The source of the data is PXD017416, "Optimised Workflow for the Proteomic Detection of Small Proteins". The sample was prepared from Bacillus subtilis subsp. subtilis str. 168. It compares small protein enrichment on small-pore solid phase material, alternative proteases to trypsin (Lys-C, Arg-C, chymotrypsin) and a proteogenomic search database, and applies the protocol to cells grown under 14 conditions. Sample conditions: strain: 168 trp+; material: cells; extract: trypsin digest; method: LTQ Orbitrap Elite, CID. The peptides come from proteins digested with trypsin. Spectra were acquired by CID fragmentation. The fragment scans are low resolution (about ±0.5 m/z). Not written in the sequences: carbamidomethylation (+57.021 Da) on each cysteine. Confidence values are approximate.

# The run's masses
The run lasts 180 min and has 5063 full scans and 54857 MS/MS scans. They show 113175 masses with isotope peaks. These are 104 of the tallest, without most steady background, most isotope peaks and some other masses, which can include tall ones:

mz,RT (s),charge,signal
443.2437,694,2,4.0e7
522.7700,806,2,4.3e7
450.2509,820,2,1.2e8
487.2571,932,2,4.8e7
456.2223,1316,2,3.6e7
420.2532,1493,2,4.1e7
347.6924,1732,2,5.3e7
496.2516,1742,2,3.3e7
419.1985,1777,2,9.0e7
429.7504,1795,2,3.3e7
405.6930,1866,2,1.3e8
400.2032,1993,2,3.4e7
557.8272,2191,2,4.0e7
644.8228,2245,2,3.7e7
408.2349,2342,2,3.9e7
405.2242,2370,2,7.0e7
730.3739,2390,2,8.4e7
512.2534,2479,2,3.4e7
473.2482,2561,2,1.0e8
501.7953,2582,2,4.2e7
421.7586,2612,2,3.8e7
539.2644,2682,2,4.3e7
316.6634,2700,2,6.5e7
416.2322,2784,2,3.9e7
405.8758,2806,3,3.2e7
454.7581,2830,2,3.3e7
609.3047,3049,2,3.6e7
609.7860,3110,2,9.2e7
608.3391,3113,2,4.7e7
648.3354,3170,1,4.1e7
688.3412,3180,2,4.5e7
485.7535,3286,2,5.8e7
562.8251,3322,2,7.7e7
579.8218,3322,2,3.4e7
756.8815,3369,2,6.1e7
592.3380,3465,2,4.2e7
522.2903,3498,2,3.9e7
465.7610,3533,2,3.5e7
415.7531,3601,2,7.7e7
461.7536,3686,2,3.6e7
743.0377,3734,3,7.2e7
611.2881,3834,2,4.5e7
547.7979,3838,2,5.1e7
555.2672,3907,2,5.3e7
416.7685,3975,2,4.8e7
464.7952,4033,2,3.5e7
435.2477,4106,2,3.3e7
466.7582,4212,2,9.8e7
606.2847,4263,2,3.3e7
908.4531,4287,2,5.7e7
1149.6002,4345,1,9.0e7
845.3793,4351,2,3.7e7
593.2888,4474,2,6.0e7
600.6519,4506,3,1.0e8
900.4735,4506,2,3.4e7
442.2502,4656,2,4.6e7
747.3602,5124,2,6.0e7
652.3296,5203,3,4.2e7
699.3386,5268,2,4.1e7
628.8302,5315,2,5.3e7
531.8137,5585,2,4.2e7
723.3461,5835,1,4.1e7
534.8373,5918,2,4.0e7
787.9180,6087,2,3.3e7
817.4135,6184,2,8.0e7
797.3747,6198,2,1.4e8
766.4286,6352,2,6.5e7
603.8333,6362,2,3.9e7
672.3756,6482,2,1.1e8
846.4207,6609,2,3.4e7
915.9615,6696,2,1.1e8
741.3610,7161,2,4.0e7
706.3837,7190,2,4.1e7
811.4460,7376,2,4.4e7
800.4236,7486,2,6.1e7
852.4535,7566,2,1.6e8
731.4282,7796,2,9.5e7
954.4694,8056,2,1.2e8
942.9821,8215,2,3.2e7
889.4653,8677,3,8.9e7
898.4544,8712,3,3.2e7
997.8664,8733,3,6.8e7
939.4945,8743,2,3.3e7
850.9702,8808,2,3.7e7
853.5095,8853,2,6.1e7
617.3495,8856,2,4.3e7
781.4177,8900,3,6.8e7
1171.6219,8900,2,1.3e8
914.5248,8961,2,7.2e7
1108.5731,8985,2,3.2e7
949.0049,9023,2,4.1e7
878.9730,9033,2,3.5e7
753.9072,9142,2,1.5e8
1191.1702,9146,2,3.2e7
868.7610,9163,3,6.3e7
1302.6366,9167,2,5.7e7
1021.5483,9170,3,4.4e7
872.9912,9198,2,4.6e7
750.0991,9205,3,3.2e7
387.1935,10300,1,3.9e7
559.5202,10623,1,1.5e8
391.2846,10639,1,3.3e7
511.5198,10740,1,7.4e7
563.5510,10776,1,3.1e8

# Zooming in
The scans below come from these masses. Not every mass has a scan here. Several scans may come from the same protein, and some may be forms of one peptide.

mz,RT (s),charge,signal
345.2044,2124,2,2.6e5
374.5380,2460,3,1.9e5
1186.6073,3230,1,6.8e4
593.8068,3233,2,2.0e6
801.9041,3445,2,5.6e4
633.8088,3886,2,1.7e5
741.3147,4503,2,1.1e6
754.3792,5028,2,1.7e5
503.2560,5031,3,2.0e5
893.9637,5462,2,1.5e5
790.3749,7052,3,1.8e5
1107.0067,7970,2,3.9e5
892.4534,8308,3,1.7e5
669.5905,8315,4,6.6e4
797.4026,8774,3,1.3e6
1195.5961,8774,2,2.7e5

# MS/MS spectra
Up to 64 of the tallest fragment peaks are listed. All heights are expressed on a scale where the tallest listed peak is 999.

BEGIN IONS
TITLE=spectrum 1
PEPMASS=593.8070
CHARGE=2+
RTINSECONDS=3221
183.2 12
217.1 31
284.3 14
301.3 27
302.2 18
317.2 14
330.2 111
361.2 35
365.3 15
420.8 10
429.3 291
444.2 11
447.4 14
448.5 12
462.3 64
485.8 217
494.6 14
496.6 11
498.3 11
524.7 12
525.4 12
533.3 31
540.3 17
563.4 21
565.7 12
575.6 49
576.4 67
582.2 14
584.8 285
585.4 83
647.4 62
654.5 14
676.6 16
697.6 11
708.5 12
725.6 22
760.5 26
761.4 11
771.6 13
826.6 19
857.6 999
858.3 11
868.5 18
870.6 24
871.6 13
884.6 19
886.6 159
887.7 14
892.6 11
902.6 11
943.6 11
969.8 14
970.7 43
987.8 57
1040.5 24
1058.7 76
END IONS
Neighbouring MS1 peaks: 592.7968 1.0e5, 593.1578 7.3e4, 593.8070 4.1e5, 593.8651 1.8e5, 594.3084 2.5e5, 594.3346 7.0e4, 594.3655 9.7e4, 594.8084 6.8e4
Candidates, best first:
1) TDIPLNATGER, 0.99
Protein: Uncharacterized phosphatase PhoE (phoE, O07617)
Peak identities: y8 857.6, y8++ 429.3, precursor-H2O++ 584.8, y9++ 485.8, b3 330.2, y4 462.3, y6 647.4, y9 970.7, y3 361.2, y5 533.3, b2 217.1, y7 760.5, b7 725.6, y7 isotope 761.4

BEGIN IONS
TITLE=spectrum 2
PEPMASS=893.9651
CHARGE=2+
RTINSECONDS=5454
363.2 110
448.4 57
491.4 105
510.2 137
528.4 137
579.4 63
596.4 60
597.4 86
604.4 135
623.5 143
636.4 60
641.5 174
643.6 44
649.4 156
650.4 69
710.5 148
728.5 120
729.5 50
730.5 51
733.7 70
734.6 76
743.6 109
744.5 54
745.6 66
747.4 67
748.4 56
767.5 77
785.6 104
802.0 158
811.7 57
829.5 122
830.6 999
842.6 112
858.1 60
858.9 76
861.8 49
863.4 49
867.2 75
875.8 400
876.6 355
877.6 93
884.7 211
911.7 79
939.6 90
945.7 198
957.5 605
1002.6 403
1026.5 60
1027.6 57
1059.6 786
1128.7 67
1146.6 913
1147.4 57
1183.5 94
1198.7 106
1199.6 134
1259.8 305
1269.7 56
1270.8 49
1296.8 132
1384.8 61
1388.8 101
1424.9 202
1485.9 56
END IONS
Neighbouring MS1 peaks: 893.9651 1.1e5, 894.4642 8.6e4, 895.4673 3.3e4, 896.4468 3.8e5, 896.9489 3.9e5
Candidates, best first:
1) ALLTEISGGDPELQSTR, 0.99
Protein: Uncharacterized phosphatase PhoE (phoE, O07617)
Peak identities: y7 830.6, y11 1146.6, y10 1059.6, b10 957.5, y9 1002.6, y12 1259.8, b14 1424.9, y8 945.7, b6 641.5, y15++ 802.0, b7-H2O 710.5, b6-H2O 623.5, b5 528.4, y5 604.4, b13 1296.8, b7 728.5, b9 842.6, y3 363.2, y4 491.4, b8 785.6, y13 1388.8, b10-H2O 939.6, b8-H2O 767.5, y11-H2O 1128.7, y14++ 745.6, a11 1026.5, b7 isotope 729.5

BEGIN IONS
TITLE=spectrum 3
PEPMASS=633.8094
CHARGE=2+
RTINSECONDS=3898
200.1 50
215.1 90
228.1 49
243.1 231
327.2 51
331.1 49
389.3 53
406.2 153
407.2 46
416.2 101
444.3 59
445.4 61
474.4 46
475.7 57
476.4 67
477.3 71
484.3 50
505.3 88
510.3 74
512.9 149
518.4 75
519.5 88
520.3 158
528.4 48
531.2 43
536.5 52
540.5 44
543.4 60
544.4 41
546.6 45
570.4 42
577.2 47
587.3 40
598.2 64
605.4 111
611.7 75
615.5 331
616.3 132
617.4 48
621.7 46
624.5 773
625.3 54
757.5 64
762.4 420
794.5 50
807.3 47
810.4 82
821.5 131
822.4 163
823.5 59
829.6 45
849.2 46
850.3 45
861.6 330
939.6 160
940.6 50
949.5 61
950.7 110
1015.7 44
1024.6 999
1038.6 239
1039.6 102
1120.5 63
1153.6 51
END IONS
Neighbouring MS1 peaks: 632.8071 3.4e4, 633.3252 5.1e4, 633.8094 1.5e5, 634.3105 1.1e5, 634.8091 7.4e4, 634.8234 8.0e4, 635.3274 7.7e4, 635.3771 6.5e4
Candidates, best first:
1) LEYVEDEIEK, 0.99
Protein: Response regulator aspartate phosphatase J (rapJ, O34327)
Peak identities: y8 1024.6, precursor-H2O++ 624.5, y6 762.4, y7 861.6, b2 243.1, b3 406.2, y8++ 512.9, a2 215.1, b4 505.3, y4 518.4, a4 477.3, b9 1120.5, y3 389.3, y9 1153.6, b3 isotope 407.2

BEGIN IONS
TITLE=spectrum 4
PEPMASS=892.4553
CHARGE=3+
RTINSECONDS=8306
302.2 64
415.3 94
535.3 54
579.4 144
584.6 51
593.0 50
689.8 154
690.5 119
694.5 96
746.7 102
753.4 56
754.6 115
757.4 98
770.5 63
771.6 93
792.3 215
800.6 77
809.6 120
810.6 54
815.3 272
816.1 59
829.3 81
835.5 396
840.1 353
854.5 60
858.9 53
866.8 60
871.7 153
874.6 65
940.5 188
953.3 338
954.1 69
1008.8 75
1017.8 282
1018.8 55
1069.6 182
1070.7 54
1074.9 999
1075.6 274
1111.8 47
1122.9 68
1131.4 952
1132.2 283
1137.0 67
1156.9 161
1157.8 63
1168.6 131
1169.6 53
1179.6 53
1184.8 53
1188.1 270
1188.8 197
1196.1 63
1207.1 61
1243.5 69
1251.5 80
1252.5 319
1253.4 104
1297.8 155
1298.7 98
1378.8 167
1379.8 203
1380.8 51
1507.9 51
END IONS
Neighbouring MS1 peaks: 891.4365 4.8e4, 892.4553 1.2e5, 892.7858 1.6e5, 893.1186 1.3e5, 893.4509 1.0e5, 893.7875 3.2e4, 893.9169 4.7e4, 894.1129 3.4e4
Candidates, best first:
1) TAEIINEYLHLPIVEMDDFKER, 0.99
Protein: Uncharacterized phosphatase PhoE (phoE, O07617)
Peak identities: y17++ 1074.9, y18++ 1131.4, y20+++ 835.5, y15++ 953.3, y20++ 1252.5, y16++ 1017.8, y13++ 815.3, y19++ 1188.1, y19+++ 792.3, y7 940.5, y8 1069.6, y11 1378.8, b11 1297.8, y11++ 689.8, y14++ 871.7, y4 579.4, y9 1168.6, y6 809.6, b13++ or y18+++ 754.6, y12++ 746.7, b11 isotope 1298.7, y5 694.5, b4 415.3, b7 771.6, b21++ 1251.5, b3 302.2, y8 isotope 1070.7, y6 isotope 810.6, y8++ 535.3, y21+++ 858.9, y9 isotope 1169.6, b10 1184.8, b13 1507.9, b10++ 593.0

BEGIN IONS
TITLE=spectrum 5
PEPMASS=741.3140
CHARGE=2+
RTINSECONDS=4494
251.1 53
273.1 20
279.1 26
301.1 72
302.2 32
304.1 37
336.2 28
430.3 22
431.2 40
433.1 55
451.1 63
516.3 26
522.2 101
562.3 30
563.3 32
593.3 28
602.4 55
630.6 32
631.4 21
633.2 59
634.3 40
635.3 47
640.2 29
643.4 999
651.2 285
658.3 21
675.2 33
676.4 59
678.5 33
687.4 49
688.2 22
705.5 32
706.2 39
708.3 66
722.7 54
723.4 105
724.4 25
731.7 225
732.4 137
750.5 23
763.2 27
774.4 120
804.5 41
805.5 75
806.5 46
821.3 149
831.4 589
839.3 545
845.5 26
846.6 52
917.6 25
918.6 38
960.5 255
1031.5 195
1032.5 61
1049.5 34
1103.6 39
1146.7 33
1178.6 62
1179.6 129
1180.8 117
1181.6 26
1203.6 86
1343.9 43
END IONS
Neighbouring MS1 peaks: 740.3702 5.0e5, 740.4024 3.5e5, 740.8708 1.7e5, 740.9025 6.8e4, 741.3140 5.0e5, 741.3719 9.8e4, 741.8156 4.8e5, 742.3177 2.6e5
Candidates, best first:
1) DYGDAEGMPLEER, 0.99
Protein: Uncharacterized phosphatase PhoE (phoE, O07617)
Peak identities: y5 643.4, y7 831.4, b8 839.3, b6 651.2, y8 960.5, y9 1031.5, b8-H2O 821.3, precursor-H2O++ 732.4, y6 774.4, b5 522.2, y11 1203.6, b7 708.3, b4 451.1, y9 isotope 1032.5, b6-H2O 633.2, y11++ 602.4, a2 251.1, y2 304.1, b10 1049.5, y10 1146.7, b3 336.2, b2 279.1, y9++ 516.3

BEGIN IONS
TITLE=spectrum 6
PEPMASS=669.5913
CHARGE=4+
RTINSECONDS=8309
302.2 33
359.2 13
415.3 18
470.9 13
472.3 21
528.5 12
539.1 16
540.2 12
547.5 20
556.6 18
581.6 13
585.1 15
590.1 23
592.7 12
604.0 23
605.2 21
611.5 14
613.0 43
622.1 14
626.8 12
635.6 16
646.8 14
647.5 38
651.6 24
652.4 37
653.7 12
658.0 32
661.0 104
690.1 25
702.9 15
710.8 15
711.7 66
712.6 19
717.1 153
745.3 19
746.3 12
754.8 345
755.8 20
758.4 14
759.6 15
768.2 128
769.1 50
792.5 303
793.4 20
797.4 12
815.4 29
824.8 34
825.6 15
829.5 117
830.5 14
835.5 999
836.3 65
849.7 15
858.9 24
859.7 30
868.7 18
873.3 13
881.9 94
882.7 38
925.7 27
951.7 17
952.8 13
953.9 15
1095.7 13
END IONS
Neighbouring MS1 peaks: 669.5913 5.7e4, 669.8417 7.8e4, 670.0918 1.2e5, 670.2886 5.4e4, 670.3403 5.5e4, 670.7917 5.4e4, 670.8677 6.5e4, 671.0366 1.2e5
Same neutral mass as scan 4, at another charge and at about the same time. The peaks in common include that scan's b3, y11++, y19+++, y20+++ and y21+++.
Candidates, best first:
1) TAEIINEYLHLPIVEMDDFKER, 0.98
Protein: Uncharacterized phosphatase PhoE (phoE, O07617)
Peak identities: y20+++ 835.5, b13++ or y18+++ 754.8, y19+++ 792.5, y17+++ 717.1, y20-H2O+++ or y20-NH3+++ 829.5, b3 302.2, y11++ 690.1, y21+++ 858.9

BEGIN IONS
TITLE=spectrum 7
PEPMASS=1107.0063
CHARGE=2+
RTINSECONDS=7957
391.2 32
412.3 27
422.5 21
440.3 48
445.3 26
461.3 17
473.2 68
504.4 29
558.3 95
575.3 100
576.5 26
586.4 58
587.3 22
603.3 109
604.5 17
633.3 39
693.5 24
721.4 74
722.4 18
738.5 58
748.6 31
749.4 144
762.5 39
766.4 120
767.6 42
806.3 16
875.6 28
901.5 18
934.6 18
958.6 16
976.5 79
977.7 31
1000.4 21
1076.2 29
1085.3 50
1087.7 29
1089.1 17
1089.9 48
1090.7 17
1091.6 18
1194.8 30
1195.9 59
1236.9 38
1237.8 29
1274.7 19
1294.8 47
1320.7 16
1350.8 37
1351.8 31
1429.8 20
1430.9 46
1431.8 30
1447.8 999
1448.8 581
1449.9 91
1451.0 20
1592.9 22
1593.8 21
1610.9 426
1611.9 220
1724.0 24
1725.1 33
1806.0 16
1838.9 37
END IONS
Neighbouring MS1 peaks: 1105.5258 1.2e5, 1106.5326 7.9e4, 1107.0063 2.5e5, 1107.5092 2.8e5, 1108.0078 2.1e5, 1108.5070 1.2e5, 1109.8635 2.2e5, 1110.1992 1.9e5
Candidates, best first:
1) YPDNIYPNMETLEELTDR, 0.99
Protein: Uncharacterized phosphatase PhoE (phoE, O07617)
Peak identities: y12 1447.8, y12 isotope 1448.8, y13 1610.9, y13 isotope 1611.9, b6-NH3 749.4, b6 766.4, b5 603.3, a5 575.3, y8 976.5, b4-NH3 473.2, b5-NH3 586.4, a6 738.5, y12-NH3 1430.9, b6 isotope 767.6, y6 762.5, y5 633.3, y11 1350.8, y3 391.2, b6-H2O 748.6, y11 isotope 1351.8, y12-NH3 isotope 1431.8, y4 504.4, y9-H2O 1087.7, y7 875.6, y14 1724.0, b5-NH3 isotope 587.3, y13-H2O 1592.9, y12-H2O 1429.8, b9-NH3 1091.6, b5 isotope 604.5, b11-H2O 1320.7, b15-NH3 1806.0

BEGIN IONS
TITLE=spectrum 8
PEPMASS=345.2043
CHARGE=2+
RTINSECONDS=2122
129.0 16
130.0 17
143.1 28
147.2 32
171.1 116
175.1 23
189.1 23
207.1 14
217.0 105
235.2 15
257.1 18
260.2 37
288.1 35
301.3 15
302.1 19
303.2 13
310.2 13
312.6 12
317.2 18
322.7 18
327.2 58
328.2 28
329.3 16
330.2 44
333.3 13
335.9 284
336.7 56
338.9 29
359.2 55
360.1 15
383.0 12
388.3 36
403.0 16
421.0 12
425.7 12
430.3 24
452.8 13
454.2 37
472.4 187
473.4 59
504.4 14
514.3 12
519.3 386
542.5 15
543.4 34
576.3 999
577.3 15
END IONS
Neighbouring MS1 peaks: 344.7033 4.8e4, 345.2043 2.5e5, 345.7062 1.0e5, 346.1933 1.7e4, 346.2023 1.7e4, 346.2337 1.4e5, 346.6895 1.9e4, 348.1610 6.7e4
Candidates, best first:
1) LGMGLAK, 0.35
2) LMGGLAK, 0.05
The peaks leave doubt about the order of one residue pair.
Peak identities for the first candidate: y6 576.3, y5 519.3, precursor-H2O++ 335.9, b5 472.4, b2 171.1, b5 isotope 473.4, b4 359.2, b5-H2O 454.2, y5++ 260.2, y4 388.3, b6 543.4, y1 147.2, a2 143.1, b4 isotope 360.1, y6 isotope 577.3

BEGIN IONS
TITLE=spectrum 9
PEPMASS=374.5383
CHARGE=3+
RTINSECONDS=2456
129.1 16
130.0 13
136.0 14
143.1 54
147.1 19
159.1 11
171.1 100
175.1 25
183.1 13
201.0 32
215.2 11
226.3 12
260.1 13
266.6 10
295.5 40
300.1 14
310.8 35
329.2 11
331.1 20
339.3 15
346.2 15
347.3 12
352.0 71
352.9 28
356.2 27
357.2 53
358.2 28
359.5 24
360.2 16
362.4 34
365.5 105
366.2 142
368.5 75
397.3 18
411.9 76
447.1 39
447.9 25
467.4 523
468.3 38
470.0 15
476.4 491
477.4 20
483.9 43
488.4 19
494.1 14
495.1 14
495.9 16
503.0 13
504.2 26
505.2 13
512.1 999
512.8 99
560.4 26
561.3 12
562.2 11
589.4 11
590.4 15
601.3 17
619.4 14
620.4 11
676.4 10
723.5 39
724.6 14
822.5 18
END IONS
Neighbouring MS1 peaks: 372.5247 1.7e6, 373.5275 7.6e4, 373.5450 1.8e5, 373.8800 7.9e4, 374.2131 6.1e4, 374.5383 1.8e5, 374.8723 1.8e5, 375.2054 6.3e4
Candidates, best first:
1) VAEVYYHIK, 0.99
Protein: Response regulator aspartate phosphatase J (rapJ, O34327)
Peak identities: y8++ 512.1, y7-H2O++ 467.4, y7++ 476.4, b2 171.1, y6++ 411.9, a2 143.1, y5 723.5, y5++ 362.4, y4 560.4, y5 isotope 724.6, y4 isotope 561.3

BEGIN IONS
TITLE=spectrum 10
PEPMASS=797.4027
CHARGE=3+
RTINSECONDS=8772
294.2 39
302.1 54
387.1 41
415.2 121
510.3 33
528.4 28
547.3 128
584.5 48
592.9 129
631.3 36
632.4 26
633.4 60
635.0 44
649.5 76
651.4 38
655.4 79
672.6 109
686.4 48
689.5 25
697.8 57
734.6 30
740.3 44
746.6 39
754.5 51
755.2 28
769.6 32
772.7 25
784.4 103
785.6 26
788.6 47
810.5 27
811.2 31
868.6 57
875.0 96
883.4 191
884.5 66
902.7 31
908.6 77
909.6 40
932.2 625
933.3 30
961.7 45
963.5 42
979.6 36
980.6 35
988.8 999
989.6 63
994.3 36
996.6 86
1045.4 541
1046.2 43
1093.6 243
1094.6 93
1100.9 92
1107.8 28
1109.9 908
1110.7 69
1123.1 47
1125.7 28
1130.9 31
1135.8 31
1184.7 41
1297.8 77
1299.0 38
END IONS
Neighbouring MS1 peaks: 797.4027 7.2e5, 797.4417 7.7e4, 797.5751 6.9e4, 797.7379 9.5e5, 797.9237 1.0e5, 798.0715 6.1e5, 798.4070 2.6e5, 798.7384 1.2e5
Relative to scan 4, this peptide measures about 285.16 Da lighter. Recurring here: that scan's b3, b4, b10, b10++ and b11. Moved by the same mass: scan 4's y4 to 294.2 (y2 here), y7 to 655.4 (y5 here), y8 to 784.4 (y6 here), y9 to 883.4 (y7 here), y11 to 1093.6 (y9 here).
Candidates, best first:
1) TAEIINEYLHLPIVEMDDFK, 0.99
Protein: Uncharacterized phosphatase PhoE (phoE, O07617)
Peak identities: y16++ 988.8, y18++ 1109.9, y15++ 932.2, y17++ 1045.4, y9 1093.6, y7 883.4, b10++ 592.9, y9++ 547.3, b4 415.2, y11++ 672.6, y6 784.4, y14++ 875.0, y9 isotope 1094.6, y18-H2O++ or y18-NH3++ 1100.9, y8 996.6, y5 655.4, b11 1297.8, b11++ 649.5, y7 isotope 884.5, b15++ 868.6, b3 302.1, b10 1184.7, y2 294.2, b5-H2O 510.3, b5 528.4, y13++ 810.5

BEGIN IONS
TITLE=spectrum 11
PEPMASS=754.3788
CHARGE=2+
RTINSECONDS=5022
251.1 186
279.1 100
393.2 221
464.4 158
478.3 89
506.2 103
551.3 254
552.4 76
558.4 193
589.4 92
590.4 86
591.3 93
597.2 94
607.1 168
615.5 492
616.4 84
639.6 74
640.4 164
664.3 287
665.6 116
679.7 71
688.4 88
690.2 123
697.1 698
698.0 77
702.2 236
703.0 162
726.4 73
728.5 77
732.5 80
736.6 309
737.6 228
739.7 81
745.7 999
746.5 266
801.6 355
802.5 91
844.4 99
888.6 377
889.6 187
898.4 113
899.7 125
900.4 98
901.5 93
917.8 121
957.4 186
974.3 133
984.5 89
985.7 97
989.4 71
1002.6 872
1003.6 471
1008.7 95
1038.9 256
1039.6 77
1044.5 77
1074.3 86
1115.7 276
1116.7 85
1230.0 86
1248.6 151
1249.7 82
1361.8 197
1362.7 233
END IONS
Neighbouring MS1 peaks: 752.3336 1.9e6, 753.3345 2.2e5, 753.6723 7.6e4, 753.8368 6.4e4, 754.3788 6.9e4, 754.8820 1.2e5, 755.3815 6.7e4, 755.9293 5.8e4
Candidates, best first:
1) DYNINSHLSGFIK, 0.99
Protein: Uncharacterized phosphatase PhoE (phoE, O07617)
Peak identities: precursor-H2O++ 745.7, y9 1002.6, y12++ 697.1, y11++ 615.5, y9 isotope 1003.6, y8 888.6, y7 801.6, y6 664.3, y10 1115.7, y5 551.3, b3 393.2, b12 1361.8, y10++ 558.4, y8 isotope 889.6, a2 251.1, b8 957.4, y4 464.4, b11 1248.6, b4 506.2, b2 279.1, b7 844.4, y7 isotope 802.5, a4 478.3, y11 1230.0, y10 isotope 1116.7, b11 isotope 1249.7, b9 1044.5, y5 isotope 552.4

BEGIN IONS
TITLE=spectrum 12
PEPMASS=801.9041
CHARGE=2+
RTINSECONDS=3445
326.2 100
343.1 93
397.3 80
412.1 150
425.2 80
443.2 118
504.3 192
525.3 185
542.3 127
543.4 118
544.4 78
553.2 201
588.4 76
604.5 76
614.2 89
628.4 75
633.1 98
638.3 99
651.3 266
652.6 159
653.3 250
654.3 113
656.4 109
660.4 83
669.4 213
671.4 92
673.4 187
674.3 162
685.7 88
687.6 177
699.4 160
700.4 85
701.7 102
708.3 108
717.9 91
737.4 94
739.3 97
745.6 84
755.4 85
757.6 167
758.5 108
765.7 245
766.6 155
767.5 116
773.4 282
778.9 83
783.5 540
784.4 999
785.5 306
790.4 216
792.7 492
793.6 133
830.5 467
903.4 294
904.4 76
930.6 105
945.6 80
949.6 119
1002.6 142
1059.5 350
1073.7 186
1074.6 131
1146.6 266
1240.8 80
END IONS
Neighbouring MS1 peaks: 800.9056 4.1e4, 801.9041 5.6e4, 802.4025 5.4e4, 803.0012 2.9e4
Relative to scan 2, the neutral mass is about 184.12 Da lighter. Recurring here: scan 2's y5, y7, y8, y9, y10, y11 and y14++. Moved by the same mass: that scan's b10 to 773.4 (b8 here), b14 to 1240.8 (b12 here).
Candidates, best first:
1) LTEISGGDPELQSTR, 0.99
Protein: Uncharacterized phosphatase PhoE (phoE, O07617)
Peak identities: precursor-H2O++ 792.7, y7 830.5, y10 1059.5, b8 773.4, y11 1146.6, y9 1002.6, b3-H2O 326.2, b8-H2O 755.4, y14++ 745.6, b12 1240.8, y8 945.6, y5 604.5

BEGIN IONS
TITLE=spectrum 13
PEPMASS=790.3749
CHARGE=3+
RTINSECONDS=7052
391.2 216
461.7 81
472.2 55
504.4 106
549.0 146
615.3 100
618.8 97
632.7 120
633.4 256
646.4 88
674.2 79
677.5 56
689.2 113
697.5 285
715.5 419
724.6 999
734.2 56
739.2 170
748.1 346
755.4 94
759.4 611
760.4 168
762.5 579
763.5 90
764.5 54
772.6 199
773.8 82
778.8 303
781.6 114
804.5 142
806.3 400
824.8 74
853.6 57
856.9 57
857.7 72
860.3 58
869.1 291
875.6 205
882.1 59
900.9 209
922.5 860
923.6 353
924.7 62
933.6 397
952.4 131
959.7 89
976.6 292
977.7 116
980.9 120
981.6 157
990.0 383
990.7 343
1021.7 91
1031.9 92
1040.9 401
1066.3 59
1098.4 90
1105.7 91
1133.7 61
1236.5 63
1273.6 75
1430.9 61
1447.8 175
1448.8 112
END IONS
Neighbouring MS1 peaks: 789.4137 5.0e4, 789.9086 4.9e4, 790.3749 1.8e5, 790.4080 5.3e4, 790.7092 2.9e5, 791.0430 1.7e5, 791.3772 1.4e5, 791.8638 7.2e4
Against scan 7, this peptide measures about 156.10 Da heavier. Shared peaks include that scan's y3, y4, y5, y6, y7, y8 and y12. Shifted by that mass: that scan's b5 to 759.4 (b6 here), b6 to 922.5 (b7 here).
Candidates, best first:
1) RYPDNIYPNMETLEELTDR, 0.99
Protein: Uncharacterized phosphatase PhoE (phoE, O07617)
Peak identities: y12++ 724.6, b7 922.5, b6 759.4, y6 762.5, y12-H2O++ 715.5, b17++ 1040.9, y13++ 806.3, b15++ 933.6, b16++ 990.0, b7 isotope 923.6, b12++ 748.1, y8 976.6, b14++ 869.1, b11++ 697.5, y5 633.4, y3 391.2, y7 875.6, y12 1447.8, b6 isotope 760.4, b13++ 804.5, b10++ 632.7, y8 isotope 977.7, y12 isotope 1448.8, y4 504.4, y5-H2O 615.3, y10++ 618.8, y9 1105.7, y6 isotope 763.5, b5 646.4, b7++ 461.7, y10 1236.5, b9 1133.7, y14-H2O++ 853.6

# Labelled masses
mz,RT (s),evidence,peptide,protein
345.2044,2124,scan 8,LGMGLAK (only a guess),-
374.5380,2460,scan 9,VAEVYYHIK,rapJ
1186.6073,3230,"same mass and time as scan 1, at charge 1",TDIPLNATGER,phoE
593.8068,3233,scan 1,TDIPLNATGER,phoE
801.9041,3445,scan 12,LTEISGGDPELQSTR,phoE
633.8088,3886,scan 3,LEYVEDEIEK,rapJ
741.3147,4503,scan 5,DYGDAEGMPLEER,phoE
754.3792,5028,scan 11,DYNINSHLSGFIK,phoE
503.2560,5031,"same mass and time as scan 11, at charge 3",DYNINSHLSGFIK,phoE
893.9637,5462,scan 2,ALLTEISGGDPELQSTR,phoE
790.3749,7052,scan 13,RYPDNIYPNMETLEELTDR,phoE
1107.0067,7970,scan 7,YPDNIYPNMETLEELTDR,phoE
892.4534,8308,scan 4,TAEIINEYLHLPIVEMDDFKER,phoE
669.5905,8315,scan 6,TAEIINEYLHLPIVEMDDFKER,phoE
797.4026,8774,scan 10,TAEIINEYLHLPIVEMDDFK,phoE
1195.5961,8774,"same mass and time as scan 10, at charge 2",TAEIINEYLHLPIVEMDDFK,phoE

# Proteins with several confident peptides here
- Scans 1, 2, 4, 5, 6, 7, 10, 11, 12 and 13: 9 peptides of Uncharacterized phosphatase PhoE (phoE, O07617). These scans cover residues 24-34, 62-96, 99-117, 145-161 and 181-193 of its 193 residues.
- Scans 3 and 9: 2 peptides of Response regulator aspartate phosphatase J (rapJ, O34327). These scans cover residues 129-138 and 145-153 of its 373 residues.